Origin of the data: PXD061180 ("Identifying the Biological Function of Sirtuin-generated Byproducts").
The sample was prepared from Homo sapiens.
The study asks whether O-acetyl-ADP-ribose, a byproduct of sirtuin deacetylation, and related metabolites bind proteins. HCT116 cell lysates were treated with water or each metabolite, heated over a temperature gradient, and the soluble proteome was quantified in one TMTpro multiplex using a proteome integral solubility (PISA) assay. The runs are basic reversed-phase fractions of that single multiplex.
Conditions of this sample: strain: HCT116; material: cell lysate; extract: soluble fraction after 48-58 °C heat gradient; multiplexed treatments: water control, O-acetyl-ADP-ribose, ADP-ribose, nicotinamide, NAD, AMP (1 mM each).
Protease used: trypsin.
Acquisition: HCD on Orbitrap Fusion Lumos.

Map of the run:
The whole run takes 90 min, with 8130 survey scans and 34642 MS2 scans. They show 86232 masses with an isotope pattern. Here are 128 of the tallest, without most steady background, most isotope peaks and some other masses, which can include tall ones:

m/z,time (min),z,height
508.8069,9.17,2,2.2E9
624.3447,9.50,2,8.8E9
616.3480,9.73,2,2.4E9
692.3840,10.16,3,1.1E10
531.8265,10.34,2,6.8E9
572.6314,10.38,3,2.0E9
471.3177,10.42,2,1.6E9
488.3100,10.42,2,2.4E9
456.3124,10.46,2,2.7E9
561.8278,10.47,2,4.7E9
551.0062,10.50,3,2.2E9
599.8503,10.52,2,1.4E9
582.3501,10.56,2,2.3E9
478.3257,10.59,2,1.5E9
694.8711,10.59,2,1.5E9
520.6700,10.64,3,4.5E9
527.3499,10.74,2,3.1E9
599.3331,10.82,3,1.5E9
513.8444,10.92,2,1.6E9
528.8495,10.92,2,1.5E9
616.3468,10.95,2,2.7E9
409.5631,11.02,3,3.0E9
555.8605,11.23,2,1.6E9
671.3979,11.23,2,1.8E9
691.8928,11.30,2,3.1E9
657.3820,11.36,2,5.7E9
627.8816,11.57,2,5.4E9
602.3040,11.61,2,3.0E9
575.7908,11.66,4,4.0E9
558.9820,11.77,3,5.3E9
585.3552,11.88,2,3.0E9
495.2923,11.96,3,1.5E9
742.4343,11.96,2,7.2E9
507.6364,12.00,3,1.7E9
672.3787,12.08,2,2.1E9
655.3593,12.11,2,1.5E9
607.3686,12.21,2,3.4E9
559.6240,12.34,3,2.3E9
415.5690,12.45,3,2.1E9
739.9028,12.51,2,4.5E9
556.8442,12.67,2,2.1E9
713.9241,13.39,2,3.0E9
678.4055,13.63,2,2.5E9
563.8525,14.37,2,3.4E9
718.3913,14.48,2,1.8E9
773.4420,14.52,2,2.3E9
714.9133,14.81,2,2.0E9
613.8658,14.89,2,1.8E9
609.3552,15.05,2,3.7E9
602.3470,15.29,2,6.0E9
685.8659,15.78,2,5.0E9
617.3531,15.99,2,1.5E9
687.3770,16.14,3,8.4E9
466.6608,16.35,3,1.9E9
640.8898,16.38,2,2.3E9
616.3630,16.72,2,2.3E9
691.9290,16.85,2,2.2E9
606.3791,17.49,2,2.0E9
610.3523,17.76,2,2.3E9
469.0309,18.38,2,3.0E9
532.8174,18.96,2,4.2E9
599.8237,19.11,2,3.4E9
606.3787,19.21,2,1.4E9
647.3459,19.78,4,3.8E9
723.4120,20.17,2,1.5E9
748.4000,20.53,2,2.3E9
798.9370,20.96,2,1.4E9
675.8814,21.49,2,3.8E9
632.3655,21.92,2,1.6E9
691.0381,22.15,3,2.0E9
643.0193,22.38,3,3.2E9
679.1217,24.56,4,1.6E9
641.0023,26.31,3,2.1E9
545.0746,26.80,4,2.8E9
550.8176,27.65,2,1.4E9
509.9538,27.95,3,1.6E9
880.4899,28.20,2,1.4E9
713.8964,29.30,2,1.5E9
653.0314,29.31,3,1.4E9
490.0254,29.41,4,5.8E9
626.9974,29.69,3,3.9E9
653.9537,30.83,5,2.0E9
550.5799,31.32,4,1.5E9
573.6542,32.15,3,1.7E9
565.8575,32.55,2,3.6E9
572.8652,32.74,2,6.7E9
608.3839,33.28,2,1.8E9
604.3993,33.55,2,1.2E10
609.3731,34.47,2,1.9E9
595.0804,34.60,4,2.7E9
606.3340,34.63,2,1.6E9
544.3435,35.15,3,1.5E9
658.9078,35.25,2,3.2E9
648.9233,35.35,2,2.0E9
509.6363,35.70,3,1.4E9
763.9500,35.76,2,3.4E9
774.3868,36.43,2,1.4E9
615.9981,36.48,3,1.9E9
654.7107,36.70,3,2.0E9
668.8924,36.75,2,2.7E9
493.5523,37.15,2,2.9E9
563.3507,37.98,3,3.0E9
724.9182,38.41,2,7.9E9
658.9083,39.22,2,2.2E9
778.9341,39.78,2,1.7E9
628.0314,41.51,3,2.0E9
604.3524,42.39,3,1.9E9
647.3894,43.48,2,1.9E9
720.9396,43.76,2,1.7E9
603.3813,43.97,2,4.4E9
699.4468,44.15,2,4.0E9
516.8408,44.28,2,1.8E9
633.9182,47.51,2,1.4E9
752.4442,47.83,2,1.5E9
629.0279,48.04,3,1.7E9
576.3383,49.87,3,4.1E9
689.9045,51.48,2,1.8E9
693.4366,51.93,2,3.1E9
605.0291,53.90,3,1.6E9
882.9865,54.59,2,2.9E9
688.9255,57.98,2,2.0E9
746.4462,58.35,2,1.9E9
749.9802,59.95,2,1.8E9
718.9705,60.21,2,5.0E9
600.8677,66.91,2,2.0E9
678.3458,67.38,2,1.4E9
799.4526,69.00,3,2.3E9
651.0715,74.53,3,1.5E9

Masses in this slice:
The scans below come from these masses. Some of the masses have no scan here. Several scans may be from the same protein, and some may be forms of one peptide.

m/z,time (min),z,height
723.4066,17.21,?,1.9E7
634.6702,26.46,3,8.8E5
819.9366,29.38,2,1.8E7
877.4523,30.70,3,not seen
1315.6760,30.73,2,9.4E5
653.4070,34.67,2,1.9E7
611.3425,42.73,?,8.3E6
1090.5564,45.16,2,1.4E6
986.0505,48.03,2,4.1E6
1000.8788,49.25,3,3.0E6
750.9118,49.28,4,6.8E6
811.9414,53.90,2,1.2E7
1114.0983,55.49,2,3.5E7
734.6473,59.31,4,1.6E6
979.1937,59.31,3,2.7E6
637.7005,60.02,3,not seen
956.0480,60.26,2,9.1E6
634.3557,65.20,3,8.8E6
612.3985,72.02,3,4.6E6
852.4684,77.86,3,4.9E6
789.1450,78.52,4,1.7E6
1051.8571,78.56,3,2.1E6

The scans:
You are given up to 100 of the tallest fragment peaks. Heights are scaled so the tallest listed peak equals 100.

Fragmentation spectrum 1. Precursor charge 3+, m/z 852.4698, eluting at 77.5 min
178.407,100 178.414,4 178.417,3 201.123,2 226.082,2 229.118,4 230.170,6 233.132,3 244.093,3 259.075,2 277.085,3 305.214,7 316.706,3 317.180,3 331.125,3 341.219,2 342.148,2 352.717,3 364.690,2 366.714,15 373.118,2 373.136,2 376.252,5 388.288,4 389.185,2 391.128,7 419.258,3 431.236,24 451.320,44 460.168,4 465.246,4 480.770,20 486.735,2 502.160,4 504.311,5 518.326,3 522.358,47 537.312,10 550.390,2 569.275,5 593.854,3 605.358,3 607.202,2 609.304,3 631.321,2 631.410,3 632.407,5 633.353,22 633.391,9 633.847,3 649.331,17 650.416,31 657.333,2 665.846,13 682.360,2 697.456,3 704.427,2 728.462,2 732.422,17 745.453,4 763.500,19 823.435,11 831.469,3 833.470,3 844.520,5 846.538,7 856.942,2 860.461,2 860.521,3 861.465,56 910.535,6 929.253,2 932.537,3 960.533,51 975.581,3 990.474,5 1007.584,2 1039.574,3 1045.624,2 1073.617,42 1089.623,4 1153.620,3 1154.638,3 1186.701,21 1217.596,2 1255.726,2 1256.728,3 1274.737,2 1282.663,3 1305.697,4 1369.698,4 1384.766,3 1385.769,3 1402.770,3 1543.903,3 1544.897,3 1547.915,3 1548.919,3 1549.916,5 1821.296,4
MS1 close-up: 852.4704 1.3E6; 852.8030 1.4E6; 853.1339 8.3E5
Interpretation: (tmtpro)-AQEVEVLLSENEM(ox)LQAK(tmtpro)
Certainty: 99%
Also possible: -
Peak labels: {"LS internal": 201.123, "EN-H2O internal": 226.082, "EV internal": 229.118, "EN internal": 244.093, "EM(ox)-H2O internal": 259.075, "EM(ox) internal": 277.085, "whole tag": 305.214, "SEN internal": 331.125, "NEM(ox)-H2O internal": 373.118, "ENE internal": 373.136, "b1": 376.252, "M(ox)LQ internal": 389.185, "NEM(ox) internal": 391.128, "y1": 451.320, "SENE internal": 460.168, "b2": 504.311, "y2": 522.358, "a3": 605.358, "y3-H2O": 632.407, "b3": 633.353, "y3-NH3": 633.391, "y3": 650.416, "a4": 704.427, "b4": 732.422, "y4": 763.500, "a5": 833.470, "y5-CH4SO": 846.538, "b5": 861.465, "y5": 910.535, "a6": 932.537, "b6": 960.533, "y6-CH4SO": 975.581, "y6": 1039.574, "a7": 1045.624, "b7": 1073.617, "y7-CH4SO": 1089.623, "y7": 1153.620, "b8": 1186.701, "b9-H2O": 1255.726, "b9-H2O 13C": 1256.728, "y8": 1282.663, "y9-CH4SO": 1305.697, "y9": 1369.698, "b10-H2O": 1384.766, "b10-H2O 13C": 1385.769, "b10": 1402.770}

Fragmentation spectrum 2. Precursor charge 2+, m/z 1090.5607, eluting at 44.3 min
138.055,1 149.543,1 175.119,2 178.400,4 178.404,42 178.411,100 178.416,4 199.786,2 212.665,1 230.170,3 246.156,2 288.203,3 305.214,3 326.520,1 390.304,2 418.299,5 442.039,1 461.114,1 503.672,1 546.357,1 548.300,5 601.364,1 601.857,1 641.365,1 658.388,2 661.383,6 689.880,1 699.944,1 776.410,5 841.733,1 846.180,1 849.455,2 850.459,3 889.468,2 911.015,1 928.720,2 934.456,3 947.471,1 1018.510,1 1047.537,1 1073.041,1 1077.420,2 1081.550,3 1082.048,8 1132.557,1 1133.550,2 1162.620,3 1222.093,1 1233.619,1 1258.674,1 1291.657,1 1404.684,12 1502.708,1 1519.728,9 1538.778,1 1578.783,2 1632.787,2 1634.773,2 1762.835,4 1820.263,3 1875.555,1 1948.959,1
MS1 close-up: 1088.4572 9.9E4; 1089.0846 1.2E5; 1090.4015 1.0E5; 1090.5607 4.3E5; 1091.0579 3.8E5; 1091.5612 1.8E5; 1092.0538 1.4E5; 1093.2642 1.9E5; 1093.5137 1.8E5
Interpretation: (tmtpro)-IQDNNENYQVGLAELR
Certainty: 90%
Also possible: -
Peak labels: {"y1": 175.119, "y2": 288.203, "whole tag": 305.214, "a1": 390.304, "b1": 418.299, "b2": 546.357, "y5": 601.364, "y6-NH3": 641.365, "y6": 658.388, "b3": 661.383, "b5": 889.468, "b6": 1018.510, "p-NH3^2+": 1082.048, "b7": 1132.557, "y10": 1162.620, "y11": 1291.657, "y14": 1634.773, "y15": 1762.835}

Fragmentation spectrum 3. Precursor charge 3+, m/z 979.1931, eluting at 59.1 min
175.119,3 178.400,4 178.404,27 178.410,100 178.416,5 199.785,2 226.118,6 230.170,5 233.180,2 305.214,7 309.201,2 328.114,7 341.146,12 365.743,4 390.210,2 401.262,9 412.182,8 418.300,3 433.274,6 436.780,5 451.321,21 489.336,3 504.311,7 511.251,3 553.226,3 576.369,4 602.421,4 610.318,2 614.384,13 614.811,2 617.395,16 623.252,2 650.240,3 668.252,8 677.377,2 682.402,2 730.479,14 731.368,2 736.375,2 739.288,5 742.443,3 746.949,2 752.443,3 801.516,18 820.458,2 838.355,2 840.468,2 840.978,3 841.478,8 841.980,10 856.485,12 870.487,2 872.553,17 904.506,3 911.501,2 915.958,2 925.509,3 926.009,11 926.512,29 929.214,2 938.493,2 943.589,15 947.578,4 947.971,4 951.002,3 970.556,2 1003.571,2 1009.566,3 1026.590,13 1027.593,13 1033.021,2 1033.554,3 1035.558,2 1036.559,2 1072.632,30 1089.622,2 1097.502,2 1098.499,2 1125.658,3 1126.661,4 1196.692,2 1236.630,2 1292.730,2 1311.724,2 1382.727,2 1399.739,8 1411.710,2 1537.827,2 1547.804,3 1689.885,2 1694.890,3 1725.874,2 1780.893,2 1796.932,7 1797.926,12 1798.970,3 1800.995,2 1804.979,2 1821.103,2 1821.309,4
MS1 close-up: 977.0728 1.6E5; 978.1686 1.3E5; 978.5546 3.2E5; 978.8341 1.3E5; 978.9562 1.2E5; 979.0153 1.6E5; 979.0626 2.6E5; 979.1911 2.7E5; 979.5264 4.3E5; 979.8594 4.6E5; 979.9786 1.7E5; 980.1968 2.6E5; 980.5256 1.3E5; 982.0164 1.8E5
Interpretation: (tmtpro)-QALLAAAEPDDPQDAVVANQYK(tmtpro)
Certainty: 99%
Also possible: -
Peak labels: {"whole tag": 305.214, "PDD internal": 328.114, "DPQ internal": 341.146, "PQDA internal": 412.182, "b1": 433.274, "y1": 451.321, "b2": 504.311, "PQDAV internal": 511.251, "PDDPQ internal": 553.226, "PQDAVV internal": 610.318, "y2": 614.384, "b3": 617.395, "PDDPQD internal": 668.252, "b4": 730.479, "y3": 742.443, "b5": 801.516, "y4": 856.485, "b6": 872.553, "b7": 943.589, "y6-NH3": 1009.566, "y6": 1026.590, "y6 13C": 1027.593, "b8": 1072.632, "y7": 1125.658, "y7 13C": 1126.661, "y8": 1196.692, "y9": 1311.724, "b11": 1399.739}

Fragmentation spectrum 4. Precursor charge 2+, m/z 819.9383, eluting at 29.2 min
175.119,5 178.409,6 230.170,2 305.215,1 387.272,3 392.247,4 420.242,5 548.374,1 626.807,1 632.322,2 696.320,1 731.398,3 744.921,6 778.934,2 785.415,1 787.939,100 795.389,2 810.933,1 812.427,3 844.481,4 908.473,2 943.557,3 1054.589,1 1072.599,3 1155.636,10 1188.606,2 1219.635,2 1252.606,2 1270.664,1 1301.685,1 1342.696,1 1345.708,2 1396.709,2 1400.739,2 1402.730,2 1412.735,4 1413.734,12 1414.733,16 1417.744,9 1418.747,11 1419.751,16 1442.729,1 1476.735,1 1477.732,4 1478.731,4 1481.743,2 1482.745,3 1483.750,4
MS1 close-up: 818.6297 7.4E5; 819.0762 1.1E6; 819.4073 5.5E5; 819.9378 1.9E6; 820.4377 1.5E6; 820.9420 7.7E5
Interpretation: (tmtpro)-DM(ox)EVLSQEIVR
Certainty: 90%
Also possible: -
Peak labels: {"y1": 175.119, "whole tag": 305.215, "y3": 387.272, "a1": 392.247, "b1": 420.242, "b3-CH4SO": 632.322, "b3": 696.320, "y6": 731.398, "p-CH4SO^2+": 787.939, "b4": 795.389, "p-H2O^2+": 810.933, "y7": 844.481, "b5": 908.473, "y8": 943.557, "y9-H2O": 1054.589, "y9": 1072.599, "y10-CH4SO": 1155.636, "b8-CH4SO": 1188.606, "y10": 1219.635, "b8": 1252.606, "b9-CH4SO": 1301.685}

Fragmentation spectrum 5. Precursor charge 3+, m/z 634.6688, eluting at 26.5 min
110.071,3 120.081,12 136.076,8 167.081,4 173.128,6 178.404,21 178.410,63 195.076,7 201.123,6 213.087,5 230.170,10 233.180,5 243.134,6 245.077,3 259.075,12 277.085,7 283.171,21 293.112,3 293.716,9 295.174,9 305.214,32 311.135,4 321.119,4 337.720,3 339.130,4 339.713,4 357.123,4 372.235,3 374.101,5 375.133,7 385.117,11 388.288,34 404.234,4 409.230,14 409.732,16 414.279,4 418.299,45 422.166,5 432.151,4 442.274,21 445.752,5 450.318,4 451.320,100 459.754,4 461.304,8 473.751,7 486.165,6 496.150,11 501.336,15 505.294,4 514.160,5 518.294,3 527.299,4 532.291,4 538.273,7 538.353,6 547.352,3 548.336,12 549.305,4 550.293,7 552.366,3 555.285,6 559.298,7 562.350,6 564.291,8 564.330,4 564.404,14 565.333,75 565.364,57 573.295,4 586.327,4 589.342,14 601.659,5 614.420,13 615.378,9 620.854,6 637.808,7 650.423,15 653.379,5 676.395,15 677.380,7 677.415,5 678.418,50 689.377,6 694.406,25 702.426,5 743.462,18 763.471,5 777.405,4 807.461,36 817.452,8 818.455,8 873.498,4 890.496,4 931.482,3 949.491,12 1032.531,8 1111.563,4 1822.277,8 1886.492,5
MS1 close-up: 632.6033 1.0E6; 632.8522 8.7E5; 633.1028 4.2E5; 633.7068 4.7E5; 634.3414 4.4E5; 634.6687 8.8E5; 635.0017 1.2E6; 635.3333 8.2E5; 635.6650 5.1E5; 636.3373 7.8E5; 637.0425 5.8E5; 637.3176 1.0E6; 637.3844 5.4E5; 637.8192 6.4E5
Interpretation: (tmtpro)-HFIDEEM(ox)DIK(tmtpro) with an M+1 precursor
Certainty: 90%
Also possible: -
Peak labels: {"imm H": 110.071, "imm F": 120.081, "b2^2+": 295.174, "whole tag": 305.214, "b4^2+": 409.230, "b4^2+ 13C": 409.732, "a1": 414.279, "b1": 442.274, "y1": 451.320, "b5^2+": 473.751, "b6^2+": 538.273, "y2": 564.404, "b2": 589.342, "b3": 702.426, "b4": 817.452, "b4 13C": 818.455}

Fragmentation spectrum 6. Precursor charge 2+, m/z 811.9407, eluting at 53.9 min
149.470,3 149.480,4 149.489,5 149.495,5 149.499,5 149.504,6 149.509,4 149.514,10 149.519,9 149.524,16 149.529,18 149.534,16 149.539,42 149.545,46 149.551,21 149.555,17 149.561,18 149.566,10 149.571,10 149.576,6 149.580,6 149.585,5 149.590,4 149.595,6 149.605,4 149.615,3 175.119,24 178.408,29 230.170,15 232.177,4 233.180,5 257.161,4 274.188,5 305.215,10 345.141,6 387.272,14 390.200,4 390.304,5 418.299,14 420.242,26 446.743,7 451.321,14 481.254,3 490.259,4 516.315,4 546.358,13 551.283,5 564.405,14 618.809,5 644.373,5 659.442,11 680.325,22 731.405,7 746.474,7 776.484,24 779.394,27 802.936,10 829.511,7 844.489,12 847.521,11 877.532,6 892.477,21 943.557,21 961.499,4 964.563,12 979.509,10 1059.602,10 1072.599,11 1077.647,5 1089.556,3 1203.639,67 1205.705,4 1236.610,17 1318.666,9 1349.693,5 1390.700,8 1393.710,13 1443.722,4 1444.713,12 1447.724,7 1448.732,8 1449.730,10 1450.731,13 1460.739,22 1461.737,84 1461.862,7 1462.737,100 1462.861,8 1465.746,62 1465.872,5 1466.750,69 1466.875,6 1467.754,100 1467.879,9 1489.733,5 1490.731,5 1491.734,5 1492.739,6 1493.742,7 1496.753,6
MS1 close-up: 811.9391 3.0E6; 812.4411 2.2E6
Compared with scan 4, this peptide measures about 16.00 Da lighter. Shared peaks include scan 4's b1, y1, y3, y6, y7, y8 and y9. Moved by the same mass: scan 4's b3 to 680.325, b4 to 779.394, b5 to 892.477, b8 to 1236.610, y10 to 1203.639.
Interpretation: (tmtpro)-DMEVLSQEIVR
Certainty: 99%
Also possible: -
Peak labels: {"y1": 175.119, "y2-NH3": 257.161, "y2": 274.188, "whole tag": 305.215, "SQE internal": 345.141, "y3": 387.272, "b1": 420.242, "y4": 516.315, "b2": 551.283, "y5": 644.373, "b3": 680.325, "y6": 731.405, "b4": 779.394, "p-H2O^2+": 802.936, "y7": 844.489, "b5": 892.477, "y8": 943.557, "b6-H2O": 961.499, "b6": 979.509, "y9": 1072.599, "b7-H2O": 1089.556, "y10": 1203.639, "b8": 1236.610, "b9": 1349.693}

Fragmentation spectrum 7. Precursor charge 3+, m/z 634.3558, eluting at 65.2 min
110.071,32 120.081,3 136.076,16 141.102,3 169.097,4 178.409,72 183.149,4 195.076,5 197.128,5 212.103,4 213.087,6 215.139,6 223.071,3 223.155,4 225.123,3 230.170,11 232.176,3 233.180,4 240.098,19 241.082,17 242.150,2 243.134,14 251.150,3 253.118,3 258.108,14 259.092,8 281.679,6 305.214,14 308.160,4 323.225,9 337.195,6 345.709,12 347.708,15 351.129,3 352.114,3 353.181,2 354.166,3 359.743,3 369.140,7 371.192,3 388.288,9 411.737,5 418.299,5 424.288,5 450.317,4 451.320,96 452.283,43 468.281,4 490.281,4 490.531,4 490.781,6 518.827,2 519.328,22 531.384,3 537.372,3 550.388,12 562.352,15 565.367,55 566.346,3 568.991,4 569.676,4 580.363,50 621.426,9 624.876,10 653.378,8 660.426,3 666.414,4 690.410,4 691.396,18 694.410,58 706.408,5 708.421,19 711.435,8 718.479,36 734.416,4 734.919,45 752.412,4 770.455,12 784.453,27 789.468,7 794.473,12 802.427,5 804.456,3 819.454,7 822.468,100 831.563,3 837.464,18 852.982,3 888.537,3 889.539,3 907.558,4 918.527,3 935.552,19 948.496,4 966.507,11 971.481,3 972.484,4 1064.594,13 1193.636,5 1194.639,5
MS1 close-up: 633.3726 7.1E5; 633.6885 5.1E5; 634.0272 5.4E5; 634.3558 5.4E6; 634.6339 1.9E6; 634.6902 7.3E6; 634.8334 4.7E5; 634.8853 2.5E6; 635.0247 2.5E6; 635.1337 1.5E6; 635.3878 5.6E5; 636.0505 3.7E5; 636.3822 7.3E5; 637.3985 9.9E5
Interpretation: (tmtpro)-FLEQLEEQEK(tmtpro)
Certainty: 99%
Also possible: -
Peak labels: {"imm F": 120.081, "LE-CO internal": 215.139, "LE-H2O internal": 225.123, "EQ-H2O internal": 240.098, "EE-H2O internal": 241.082, "QL internal": 242.150, "LE internal": 243.134, "EQ internal": 258.108, "EE internal": 259.092, "y2-H2O^2+": 281.679, "whole tag": 305.214, "y3-H2O^2+": 345.709, "LEQ-H2O internal": 353.181, "LEQ internal": 371.192, "a1": 424.288, "y1": 451.320, "b1": 452.283, "a2": 537.372, "y2-H2O": 562.352, "b2": 565.367, "y2": 580.363, "a3": 666.414, "y3-H2O": 690.410, "y3-NH3": 691.396, "b3": 694.410, "y3": 708.421, "a4": 794.473, "b4-H2O": 804.456, "y4-H2O": 819.454, "b4": 822.468, "y4": 837.464, "a5": 907.558, "b5-NH3": 918.527, "b5": 935.552, "y5-H2O": 948.496, "y5": 966.507, "b6": 1064.594, "b7": 1193.636, "b7 13C": 1194.639}

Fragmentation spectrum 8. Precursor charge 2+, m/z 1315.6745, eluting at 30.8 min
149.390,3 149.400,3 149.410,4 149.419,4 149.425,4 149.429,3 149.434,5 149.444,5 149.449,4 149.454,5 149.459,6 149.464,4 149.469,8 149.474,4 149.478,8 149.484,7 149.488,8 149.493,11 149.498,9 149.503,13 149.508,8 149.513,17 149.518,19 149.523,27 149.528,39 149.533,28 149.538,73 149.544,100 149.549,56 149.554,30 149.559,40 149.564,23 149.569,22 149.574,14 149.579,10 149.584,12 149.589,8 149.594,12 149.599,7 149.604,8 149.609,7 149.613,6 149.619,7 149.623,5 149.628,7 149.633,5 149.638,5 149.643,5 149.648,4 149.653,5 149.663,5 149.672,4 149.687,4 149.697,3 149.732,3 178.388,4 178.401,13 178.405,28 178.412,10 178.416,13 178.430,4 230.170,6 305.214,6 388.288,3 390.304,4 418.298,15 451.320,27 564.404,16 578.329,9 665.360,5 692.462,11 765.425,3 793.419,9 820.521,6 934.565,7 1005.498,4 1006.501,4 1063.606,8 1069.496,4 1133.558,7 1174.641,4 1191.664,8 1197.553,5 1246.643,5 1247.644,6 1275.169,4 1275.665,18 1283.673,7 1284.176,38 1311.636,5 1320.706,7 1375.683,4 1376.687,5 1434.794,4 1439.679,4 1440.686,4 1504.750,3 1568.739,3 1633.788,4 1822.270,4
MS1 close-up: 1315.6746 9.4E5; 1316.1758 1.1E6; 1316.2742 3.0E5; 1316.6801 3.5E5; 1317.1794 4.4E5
Interpretation: (tmtpro)-LC(cam)SQM(ox)EQLEQENQQLK(tmtpro)
Certainty: 90%
Also possible: -
Peak labels: {"whole tag": 305.214, "a1": 390.304, "b1": 418.298, "y1": 451.320, "y2": 564.404, "b2": 578.329, "b3": 665.360, "y3": 692.462, "a4": 765.425, "b4": 793.419, "y4": 820.521, "y5": 934.565, "b6-CH4SO": 1005.498, "b6-CH4SO 13C": 1006.501, "y6": 1063.606, "b6": 1069.496, "b7-CH4SO": 1133.558, "y7-NH3": 1174.641, "y7": 1191.664, "b7": 1197.553, "b8-CH4SO": 1246.643, "b8-CH4SO 13C": 1247.644, "p-CH4SO^2+": 1283.673, "y8": 1320.706, "b9-CH4SO": 1375.683, "b9-CH4SO 13C": 1376.687, "b9": 1439.679, "b9 13C": 1440.686}

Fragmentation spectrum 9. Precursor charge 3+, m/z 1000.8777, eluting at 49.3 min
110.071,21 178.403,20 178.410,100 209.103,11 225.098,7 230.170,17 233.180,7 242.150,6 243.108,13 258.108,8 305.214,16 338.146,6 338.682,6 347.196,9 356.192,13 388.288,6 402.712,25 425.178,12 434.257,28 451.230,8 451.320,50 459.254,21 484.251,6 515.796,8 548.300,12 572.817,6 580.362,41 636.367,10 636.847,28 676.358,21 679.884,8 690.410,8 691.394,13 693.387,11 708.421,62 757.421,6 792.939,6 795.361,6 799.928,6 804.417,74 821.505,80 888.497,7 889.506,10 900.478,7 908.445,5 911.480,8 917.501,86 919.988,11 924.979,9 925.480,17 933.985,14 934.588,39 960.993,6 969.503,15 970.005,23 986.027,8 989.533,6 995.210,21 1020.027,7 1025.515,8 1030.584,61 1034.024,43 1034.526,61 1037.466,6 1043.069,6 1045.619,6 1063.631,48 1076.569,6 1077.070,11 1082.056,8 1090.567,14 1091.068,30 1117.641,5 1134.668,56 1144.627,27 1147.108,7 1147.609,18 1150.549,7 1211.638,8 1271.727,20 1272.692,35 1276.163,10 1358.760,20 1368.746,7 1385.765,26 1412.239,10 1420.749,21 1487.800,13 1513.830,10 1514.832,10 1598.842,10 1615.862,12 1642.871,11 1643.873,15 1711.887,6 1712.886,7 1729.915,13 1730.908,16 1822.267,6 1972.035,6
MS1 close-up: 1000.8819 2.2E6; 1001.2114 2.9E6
Interpretation: (tmtpro)-ENQQIINQIQESHAEIIQEK(tmtpro)
Certainty: 99%
Also possible: -
Peak labels: {"imm H": 110.071, "HA internal": 209.103, "SH internal": 225.098, "QI internal": 242.150, "NQ internal": 243.108, "QE internal": 258.108, "whole tag": 305.214, "HAE internal": 338.146, "INQ internal": 356.192, "ESHA internal": 425.178, "b1": 434.257, "HAEI internal": 451.230, "y1": 451.320, "NQQI internal": 484.251, "b2": 548.300, "y2": 580.362, "y8^2+": 636.367, "b3": 676.358, "y9^2+": 679.884, "y3-H2O": 690.410, "y3-NH3": 691.394, "y3": 708.421, "y11-NH3^2+": 799.928, "b4": 804.417, "y4": 821.505, "a5": 889.506, "b5-NH3": 900.478, "b5": 917.501, "b13-H2O^2+": 924.979, "b13-NH3^2+": 925.480, "b13^2+": 933.985, "y5": 934.588, "b14-NH3^2+": 960.993, "b14^2+": 969.503, "b14^2+ 13C": 970.005, "y14^2+": 986.027, "p-NH3^3+": 995.210, "b15-NH3^2+": 1025.515, "b6": 1030.584, "b15^2+": 1034.024, "b15^2+ 13C": 1034.526, "y6-H2O": 1045.619, "y6": 1063.631, "b16-NH3^2+": 1082.056, "b16^2+": 1090.567, "b16^2+ 13C": 1091.068, "y7-NH3": 1117.641, "y7": 1134.668, "b7": 1144.627, "b17^2+": 1147.108, "b17^2+ 13C": 1147.609, "y8": 1271.727, "b8": 1272.692, "y9": 1358.760, "b9-NH3": 1368.746, "b9": 1385.765, "y10": 1487.800, "b10": 1513.830, "b10 13C": 1514.832, "y11-NH3": 1598.842, "y11": 1615.862, "b11": 1642.871, "b11 13C": 1643.873, "b12-H2O": 1711.887, "b12-NH3": 1712.886, "b12": 1729.915, "b12 13C": 1730.908}

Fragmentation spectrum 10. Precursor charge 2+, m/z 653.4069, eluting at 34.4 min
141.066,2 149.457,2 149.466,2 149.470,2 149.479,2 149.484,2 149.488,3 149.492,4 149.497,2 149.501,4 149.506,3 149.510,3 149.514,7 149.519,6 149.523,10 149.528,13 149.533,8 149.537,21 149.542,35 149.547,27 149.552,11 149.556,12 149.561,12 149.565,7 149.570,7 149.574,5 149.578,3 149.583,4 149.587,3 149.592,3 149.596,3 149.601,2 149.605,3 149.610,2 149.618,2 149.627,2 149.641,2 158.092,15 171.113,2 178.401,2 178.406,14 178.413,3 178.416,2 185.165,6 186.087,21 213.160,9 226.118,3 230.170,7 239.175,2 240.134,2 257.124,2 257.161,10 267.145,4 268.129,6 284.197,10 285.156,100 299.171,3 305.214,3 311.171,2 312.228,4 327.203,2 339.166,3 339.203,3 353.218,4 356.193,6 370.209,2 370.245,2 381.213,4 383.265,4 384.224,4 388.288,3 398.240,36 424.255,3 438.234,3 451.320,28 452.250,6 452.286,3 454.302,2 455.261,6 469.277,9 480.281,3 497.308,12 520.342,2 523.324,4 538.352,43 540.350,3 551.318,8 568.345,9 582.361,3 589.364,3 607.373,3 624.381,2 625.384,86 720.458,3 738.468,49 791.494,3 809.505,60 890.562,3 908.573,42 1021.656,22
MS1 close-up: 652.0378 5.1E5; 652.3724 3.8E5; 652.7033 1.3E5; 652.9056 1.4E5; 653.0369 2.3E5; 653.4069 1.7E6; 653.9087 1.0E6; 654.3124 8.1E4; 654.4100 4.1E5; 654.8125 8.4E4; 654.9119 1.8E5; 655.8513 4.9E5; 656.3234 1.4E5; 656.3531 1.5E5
Interpretation: NAVIVALSSK(tmtpro)
Certainty: 99%
Also possible: -
Peak labels: {"a2": 158.092, "AV internal": 171.113, "VI-CO internal": 185.165, "b2": 186.087, "VI internal": 213.160, "a3": 257.161, "b3-H2O": 267.145, "b3-NH3": 268.129, "AVI internal": 284.197, "b3": 285.156, "whole tag": 305.214, "VIV internal": 312.228, "a4": 370.245, "b4-NH3": 381.213, "AVIV internal": 383.265, "b4": 398.240, "y1": 451.320, "b5-NH3": 480.281, "b5": 497.308, "y2-H2O": 520.342, "y2": 538.352, "a6": 540.350, "b6-NH3": 551.318, "b6": 568.345, "y3-H2O": 607.373, "y3": 625.384, "y4-H2O": 720.458, "y4": 738.468, "y5-H2O": 791.494, "y5": 809.505, "y6-H2O": 890.562, "y6": 908.573, "y7": 1021.656}

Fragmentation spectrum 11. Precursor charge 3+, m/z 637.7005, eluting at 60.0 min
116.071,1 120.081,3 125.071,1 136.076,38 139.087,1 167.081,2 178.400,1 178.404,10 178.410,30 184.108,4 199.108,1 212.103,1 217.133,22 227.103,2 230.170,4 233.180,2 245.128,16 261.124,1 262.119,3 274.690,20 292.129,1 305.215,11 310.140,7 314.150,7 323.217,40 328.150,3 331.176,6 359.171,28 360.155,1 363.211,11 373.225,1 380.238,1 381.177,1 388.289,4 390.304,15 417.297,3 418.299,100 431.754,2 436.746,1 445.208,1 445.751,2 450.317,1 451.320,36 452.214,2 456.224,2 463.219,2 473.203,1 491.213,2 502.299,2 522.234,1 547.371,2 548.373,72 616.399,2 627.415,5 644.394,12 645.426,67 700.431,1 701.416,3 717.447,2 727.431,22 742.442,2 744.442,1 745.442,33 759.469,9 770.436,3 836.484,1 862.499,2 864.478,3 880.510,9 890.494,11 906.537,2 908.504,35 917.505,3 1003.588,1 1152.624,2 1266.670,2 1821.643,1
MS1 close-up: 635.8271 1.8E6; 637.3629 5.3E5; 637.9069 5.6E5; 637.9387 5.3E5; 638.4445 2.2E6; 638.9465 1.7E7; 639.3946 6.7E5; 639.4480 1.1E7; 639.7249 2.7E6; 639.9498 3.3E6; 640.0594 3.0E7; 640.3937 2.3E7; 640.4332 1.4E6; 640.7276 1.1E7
Interpretation: (tmtpro)-IPETYPFNPPK(tmtpro)
Certainty: 99%
Also possible: -
Peak labels: {"imm F": 120.081, "imm Y": 136.076, "NP-CO internal": 184.108, "PE-CO internal": 199.108, "NP internal": 212.103, "PF-CO internal": 217.133, "PE internal": 227.103, "PF internal": 245.128, "YP internal": 261.124, "FN internal": 262.119, "y2^2+": 274.690, "whole tag": 305.215, "PET-H2O internal": 310.140, "y3^2+": 323.217, "PET internal": 328.150, "PFN internal": 359.171, "y4^2+": 380.238, "a1": 390.304, "b1": 418.299, "y1": 451.320, "PFNP internal": 456.224, "PETY internal": 491.213, "y6^2+": 502.299, "YPFN internal": 522.234, "y2": 548.373, "a3": 616.399, "y3-H2O": 627.415, "b3": 644.394, "y3": 645.426, "a4": 717.447, "b4-H2O": 727.431, "y4-NH3": 742.442, "b4": 745.442, "y4": 759.469, "a5": 880.510, "b5-H2O": 890.494, "y5": 906.537, "b5": 908.504, "y6": 1003.588, "b7": 1152.624, "b8": 1266.670}

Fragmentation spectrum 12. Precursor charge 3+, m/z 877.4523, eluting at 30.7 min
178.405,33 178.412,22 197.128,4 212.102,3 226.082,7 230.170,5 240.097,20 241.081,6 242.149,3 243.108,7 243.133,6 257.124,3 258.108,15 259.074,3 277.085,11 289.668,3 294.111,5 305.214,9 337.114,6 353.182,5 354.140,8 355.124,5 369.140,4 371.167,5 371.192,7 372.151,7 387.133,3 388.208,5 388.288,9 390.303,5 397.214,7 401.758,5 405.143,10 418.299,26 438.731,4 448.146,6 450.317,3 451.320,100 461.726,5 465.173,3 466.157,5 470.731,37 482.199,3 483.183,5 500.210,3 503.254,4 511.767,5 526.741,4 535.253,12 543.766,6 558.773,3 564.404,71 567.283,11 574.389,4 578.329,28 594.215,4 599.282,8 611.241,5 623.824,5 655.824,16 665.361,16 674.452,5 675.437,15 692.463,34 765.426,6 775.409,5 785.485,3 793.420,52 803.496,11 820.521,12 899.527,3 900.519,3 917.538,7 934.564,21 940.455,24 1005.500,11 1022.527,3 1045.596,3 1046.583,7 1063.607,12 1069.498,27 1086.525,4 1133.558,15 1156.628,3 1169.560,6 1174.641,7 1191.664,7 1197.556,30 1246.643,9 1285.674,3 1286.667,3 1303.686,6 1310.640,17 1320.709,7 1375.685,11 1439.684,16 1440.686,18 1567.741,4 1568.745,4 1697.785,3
Same neutral mass as scan 8, at another charge and at about the same time. Shared peaks include that scan's y1, y2, y3, y4, y5, y6, y7 and y8.
Interpretation: (tmtpro)-LC(cam)SQM(ox)EQLEQENQQLK(tmtpro)
Certainty: 99%
Also possible: -
Peak labels: {"EQ-H2O internal": 240.097, "QL internal": 242.149, "NQ internal": 243.108, "LE internal": 243.133, "QQ internal": 257.124, "EQ internal": 258.108, "M(ox)E-H2O internal": 259.074, "M(ox)E internal": 277.085, "whole tag": 305.214, "EQL-H2O internal": 353.182, "QEN-H2O internal": 354.140, "NQQ internal": 371.167, "EQL internal": 371.192, "QEN internal": 372.151, "QM(ox)E-H2O internal": 387.133, "a1": 390.303, "QM(ox)E internal": 405.143, "b1": 418.299, "y1": 451.320, "QENQ internal": 500.210, "y2": 564.404, "b2": 578.329, "b3": 665.361, "y3-H2O": 674.452, "y3-NH3": 675.437, "y3": 692.463, "a4": 765.426, "b4-H2O": 775.409, "b4": 793.420, "y4-NH3": 803.496, "y4": 820.521, "y5-NH3": 917.538, "y5": 934.564, "b5": 940.455, "b6-CH4SO": 1005.500, "y6-H2O": 1045.596, "y6-NH3": 1046.583, "y6": 1063.607, "b6": 1069.498, "b7-CH4SO": 1133.558, "a7": 1169.560, "y7-NH3": 1174.641, "y7": 1191.664, "b7": 1197.556, "b8-CH4SO": 1246.643, "y8-NH3": 1303.686, "b8": 1310.640, "y8": 1320.709, "b9-CH4SO": 1375.685, "b9": 1439.684, "b9 13C": 1440.686, "b10": 1567.741, "b10 13C": 1568.745}

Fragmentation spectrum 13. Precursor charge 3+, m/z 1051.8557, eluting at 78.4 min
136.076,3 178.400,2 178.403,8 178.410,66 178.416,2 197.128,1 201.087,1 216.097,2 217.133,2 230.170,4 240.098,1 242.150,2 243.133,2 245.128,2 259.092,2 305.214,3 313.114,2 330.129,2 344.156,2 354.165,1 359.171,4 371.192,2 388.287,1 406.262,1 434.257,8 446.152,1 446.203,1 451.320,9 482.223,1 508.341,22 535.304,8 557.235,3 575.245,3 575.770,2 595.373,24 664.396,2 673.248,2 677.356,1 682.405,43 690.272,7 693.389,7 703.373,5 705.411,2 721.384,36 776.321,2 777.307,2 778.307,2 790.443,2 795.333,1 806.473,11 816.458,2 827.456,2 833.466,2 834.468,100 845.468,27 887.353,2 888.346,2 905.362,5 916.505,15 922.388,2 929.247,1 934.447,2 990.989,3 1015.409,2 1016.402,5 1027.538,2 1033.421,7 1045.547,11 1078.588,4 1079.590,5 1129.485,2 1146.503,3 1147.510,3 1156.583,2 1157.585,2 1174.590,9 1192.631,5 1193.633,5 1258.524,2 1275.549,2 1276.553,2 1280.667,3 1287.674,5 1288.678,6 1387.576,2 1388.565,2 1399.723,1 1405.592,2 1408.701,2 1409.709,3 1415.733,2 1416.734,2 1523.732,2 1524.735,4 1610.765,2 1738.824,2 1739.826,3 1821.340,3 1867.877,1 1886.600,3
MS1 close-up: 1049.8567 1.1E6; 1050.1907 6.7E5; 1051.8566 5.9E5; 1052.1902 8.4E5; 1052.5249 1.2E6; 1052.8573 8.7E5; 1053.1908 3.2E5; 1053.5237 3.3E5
Interpretation: (tmtpro)-ETWIPFNSEDSQQLEEAYSSGK(tmtpro)
Certainty: 99%
Also possible: -
Peak labels: {"imm Y": 136.076, "EA internal": 201.087, "SQ internal": 216.097, "PF-CO internal": 217.133, "QL internal": 242.150, "LE internal": 243.133, "PF internal": 245.128, "EE internal": 259.092, "whole tag": 305.214, "EEA internal": 330.129, "SQQ internal": 344.156, "PFN internal": 359.171, "QLE internal": 371.192, "a1": 406.262, "b1": 434.257, "NSED internal": 446.152, "PFNS internal": 446.203, "y1": 451.320, "y2": 508.341, "b2": 535.304, "PFNSE internal": 575.245, "y3": 595.373, "y4-H2O": 664.396, "y4": 682.405, "PFNSED internal": 690.272, "a3": 693.389, "b3-H2O": 703.373, "b3": 721.384, "a4": 806.473, "b4-H2O": 816.458, "y5-H2O": 827.456, "b4": 834.468, "y5": 845.468, "y6": 916.505, "y7-H2O": 1027.538, "y7": 1045.547, "b6": 1078.588, "b6 13C": 1079.590, "y8-H2O": 1156.583, "y8-H2O 13C": 1157.585, "y8": 1174.590, "b7": 1192.631, "b7 13C": 1193.633, "y9": 1287.674, "y9 13C": 1288.678, "b9": 1408.701, "b9 13C": 1409.709, "y10": 1415.733, "y10 13C": 1416.734, "b10": 1523.732, "b11": 1610.765, "b12": 1738.824, "b12 13C": 1739.826}

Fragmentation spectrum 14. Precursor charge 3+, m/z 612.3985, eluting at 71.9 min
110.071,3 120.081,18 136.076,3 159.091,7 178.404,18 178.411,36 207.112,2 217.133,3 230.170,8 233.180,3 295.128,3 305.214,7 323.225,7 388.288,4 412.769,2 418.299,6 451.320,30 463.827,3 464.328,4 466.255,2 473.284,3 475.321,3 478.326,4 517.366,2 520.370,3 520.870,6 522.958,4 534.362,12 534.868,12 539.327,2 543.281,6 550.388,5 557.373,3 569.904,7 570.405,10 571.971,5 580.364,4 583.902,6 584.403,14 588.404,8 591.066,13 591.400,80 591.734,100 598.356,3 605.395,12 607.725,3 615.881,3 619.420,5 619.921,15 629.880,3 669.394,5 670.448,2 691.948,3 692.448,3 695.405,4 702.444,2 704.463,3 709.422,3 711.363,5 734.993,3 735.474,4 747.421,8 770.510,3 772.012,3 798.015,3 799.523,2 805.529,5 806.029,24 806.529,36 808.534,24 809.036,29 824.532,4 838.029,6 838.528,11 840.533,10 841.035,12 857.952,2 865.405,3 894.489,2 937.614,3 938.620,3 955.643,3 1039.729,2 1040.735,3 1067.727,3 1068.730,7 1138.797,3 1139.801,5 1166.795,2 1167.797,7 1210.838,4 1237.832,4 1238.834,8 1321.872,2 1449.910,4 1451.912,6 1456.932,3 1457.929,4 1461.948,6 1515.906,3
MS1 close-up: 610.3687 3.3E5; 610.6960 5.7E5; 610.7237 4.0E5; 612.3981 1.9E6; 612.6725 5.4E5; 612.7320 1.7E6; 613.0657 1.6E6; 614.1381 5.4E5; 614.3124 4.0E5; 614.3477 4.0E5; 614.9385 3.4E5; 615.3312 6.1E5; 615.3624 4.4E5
Interpretation: (tmtpro)-LRPLGLLVAM(ox)K(tmtpro)
Certainty: 90%
Also possible: -
Peak labels: {"whole tag": 305.214, "b5-NH3^2+": 412.769, "b1": 418.299, "y1": 451.320, "b7^2+": 534.362, "b7^2+ 13C": 534.868, "b2-NH3": 557.373, "b8^2+": 583.902, "p-CH4SO^3+": 591.066, "y2": 598.356, "y3-CH4SO": 605.395, "b9^2+": 619.420, "y3": 669.394, "y4-CH4SO": 704.463, "b5-NH3": 824.532, "b6-NH3": 937.614, "b6-NH3 13C": 938.620, "a7": 1039.729, "b7": 1067.727, "a8": 1138.797, "b8": 1166.795, "b9": 1237.832}

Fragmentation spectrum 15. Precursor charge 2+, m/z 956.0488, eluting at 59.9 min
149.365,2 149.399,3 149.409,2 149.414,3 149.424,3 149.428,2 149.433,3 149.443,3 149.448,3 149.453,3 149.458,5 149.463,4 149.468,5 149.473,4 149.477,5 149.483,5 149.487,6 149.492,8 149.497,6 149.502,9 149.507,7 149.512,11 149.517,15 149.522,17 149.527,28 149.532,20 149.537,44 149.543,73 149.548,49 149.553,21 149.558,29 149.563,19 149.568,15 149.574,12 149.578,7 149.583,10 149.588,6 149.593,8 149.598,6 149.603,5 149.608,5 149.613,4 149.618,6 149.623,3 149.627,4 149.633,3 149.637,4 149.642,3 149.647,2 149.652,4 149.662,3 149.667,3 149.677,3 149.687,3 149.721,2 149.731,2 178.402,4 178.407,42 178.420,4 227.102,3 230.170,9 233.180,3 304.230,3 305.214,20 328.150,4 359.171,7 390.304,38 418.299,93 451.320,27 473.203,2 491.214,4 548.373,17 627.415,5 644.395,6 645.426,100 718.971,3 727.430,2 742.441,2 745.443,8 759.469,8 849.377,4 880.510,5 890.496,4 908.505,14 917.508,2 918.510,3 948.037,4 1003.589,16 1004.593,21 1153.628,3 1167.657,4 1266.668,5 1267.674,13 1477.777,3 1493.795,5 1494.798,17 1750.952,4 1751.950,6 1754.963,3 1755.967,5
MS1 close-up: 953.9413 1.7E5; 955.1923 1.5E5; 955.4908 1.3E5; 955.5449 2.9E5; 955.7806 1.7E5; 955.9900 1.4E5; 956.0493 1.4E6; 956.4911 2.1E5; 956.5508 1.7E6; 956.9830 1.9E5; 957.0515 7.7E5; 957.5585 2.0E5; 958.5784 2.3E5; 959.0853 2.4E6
Same neutral mass as scan 11, in a different charge state and at about the same time. The peaks in common include that scan's b4, b5, b8, y1, y2, y3, y4 and y6.
Interpretation: (tmtpro)-IPETYPFNPPK(tmtpro)
Certainty: 99%
Also possible: -
Peak labels: {"whole tag": 305.214, "PET internal": 328.150, "PFN internal": 359.171, "a1": 390.304, "b1": 418.299, "y1": 451.320, "PETY internal": 491.214, "y2": 548.373, "y3-H2O": 627.415, "b3": 644.395, "y3": 645.426, "b4-H2O": 727.430, "y4-NH3": 742.441, "b4": 745.443, "y4": 759.469, "a5": 880.510, "b5-H2O": 890.496, "b5": 908.505, "y6": 1003.589, "b8": 1266.668, "y10": 1493.795}

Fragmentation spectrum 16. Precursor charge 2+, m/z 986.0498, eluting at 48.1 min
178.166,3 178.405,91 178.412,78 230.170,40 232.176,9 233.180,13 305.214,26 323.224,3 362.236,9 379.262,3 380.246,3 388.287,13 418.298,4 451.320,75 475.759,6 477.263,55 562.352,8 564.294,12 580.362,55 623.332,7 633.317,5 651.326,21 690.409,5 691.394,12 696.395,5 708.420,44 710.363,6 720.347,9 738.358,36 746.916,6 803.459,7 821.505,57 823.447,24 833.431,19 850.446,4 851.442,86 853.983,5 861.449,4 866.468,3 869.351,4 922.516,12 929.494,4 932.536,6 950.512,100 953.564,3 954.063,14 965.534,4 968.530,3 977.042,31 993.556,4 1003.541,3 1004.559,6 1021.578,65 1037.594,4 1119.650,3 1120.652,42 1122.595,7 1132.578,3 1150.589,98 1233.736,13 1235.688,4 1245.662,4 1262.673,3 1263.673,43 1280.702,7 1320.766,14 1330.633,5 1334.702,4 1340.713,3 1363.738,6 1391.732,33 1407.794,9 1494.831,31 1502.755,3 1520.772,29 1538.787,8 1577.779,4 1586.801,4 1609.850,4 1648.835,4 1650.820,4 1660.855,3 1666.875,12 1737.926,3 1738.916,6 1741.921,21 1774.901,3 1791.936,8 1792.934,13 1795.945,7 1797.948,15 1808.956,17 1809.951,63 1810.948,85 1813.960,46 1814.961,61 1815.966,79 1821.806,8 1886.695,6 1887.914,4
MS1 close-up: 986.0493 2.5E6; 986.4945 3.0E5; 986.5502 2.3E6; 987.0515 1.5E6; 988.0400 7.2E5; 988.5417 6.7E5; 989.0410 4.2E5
Interpretation: (tmtpro)-GDSSSLVAELQEK(tmtpro)
Certainty: 99%
Also possible: -
Peak labels: {"whole tag": 305.214, "b1": 362.236, "y1": 451.320, "b2": 477.263, "y2-H2O": 562.352, "b3": 564.294, "y2": 580.362, "a4": 623.332, "b4-H2O": 633.317, "b4": 651.326, "y3-H2O": 690.409, "y3-NH3": 691.394, "y3": 708.420, "a5": 710.363, "b5-H2O": 720.347, "b5": 738.358, "y4": 821.505, "a6": 823.447, "b6-H2O": 833.431, "b6": 851.442, "a7": 922.516, "y5-H2O": 932.536, "b7": 950.512, "p-H2O^2+": 977.042, "b8-H2O": 1003.541, "y6-NH3": 1004.559, "y6": 1021.578, "y7": 1120.652, "a9": 1122.595, "b9-H2O": 1132.578, "b9": 1150.589, "y8": 1233.736, "b10-H2O": 1245.662, "b10": 1263.673, "y9": 1320.766, "a11": 1363.738, "b11": 1391.732, "y10": 1407.794, "y11": 1494.831, "b12-H2O": 1502.755, "b12": 1520.772, "y12": 1609.850}

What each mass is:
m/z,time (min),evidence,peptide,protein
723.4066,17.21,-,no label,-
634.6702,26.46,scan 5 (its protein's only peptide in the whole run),(tmtpro)-HFIDEEM(ox)DIK(tmtpro) with an M+1 precursor,OTUB2 (rests on one peptide)
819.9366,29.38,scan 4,(tmtpro)-DM(ox)EVLSQEIVR,GRIPAP1
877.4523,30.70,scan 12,(tmtpro)-LC(cam)SQM(ox)EQLEQENQQLK(tmtpro),GRIPAP1
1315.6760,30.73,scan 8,(tmtpro)-LC(cam)SQM(ox)EQLEQENQQLK(tmtpro),GRIPAP1
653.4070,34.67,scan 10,NAVIVALSSK(tmtpro),UBE2K
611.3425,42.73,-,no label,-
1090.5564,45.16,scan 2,(tmtpro)-IQDNNENYQVGLAELR,RB1CC1
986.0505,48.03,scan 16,(tmtpro)-GDSSSLVAELQEK(tmtpro),RB1CC1
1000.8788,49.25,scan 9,(tmtpro)-ENQQIINQIQESHAEIIQEK(tmtpro),RB1CC1
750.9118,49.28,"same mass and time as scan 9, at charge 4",(tmtpro)-ENQQIINQIQESHAEIIQEK(tmtpro),RB1CC1
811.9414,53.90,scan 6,(tmtpro)-DMEVLSQEIVR,GRIPAP1
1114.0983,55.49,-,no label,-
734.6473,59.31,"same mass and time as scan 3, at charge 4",(tmtpro)-QALLAAAEPDDPQDAVVANQYK(tmtpro),UBE2K
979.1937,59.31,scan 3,(tmtpro)-QALLAAAEPDDPQDAVVANQYK(tmtpro),UBE2K
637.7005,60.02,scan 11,(tmtpro)-IPETYPFNPPK(tmtpro),UBE2K
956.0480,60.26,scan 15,(tmtpro)-IPETYPFNPPK(tmtpro),UBE2K
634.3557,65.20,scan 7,(tmtpro)-FLEQLEEQEK(tmtpro),RB1CC1
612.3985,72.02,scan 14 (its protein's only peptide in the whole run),(tmtpro)-LRPLGLLVAM(ox)K(tmtpro),CD320 (rests on one peptide)
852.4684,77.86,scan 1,(tmtpro)-AQEVEVLLSENEM(ox)LQAK(tmtpro),GRIPAP1
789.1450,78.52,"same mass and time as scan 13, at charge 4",(tmtpro)-ETWIPFNSEDSQQLEEAYSSGK(tmtpro),DDHD2
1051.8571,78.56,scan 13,(tmtpro)-ETWIPFNSEDSQQLEEAYSSGK(tmtpro),DDHD2

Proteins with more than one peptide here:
- Scans 1, 4, 6, 8 and 12: 3 peptides of GRIP1-associated protein 1 (GRIPAP1, Q4V328). These scans cover residues 65-81, 103-118 and 812-822 of its 841 residues.
- Scans 2, 7, 9 and 16: 4 peptides of RB1-inducible coiled-coil protein 1 (RB1CC1, Q8TDY2). These scans cover residues 1020-1039, 1111-1126, 1282-1294 and 1302-1311 of its 1594 residues.
- Scans 3, 10, 11 and 15: 3 peptides of Ubiquitin-conjugating enzyme E2 K (UBE2K, P61086). These scans cover residues 62-72, 114-135 and 177-186 of its 200 residues.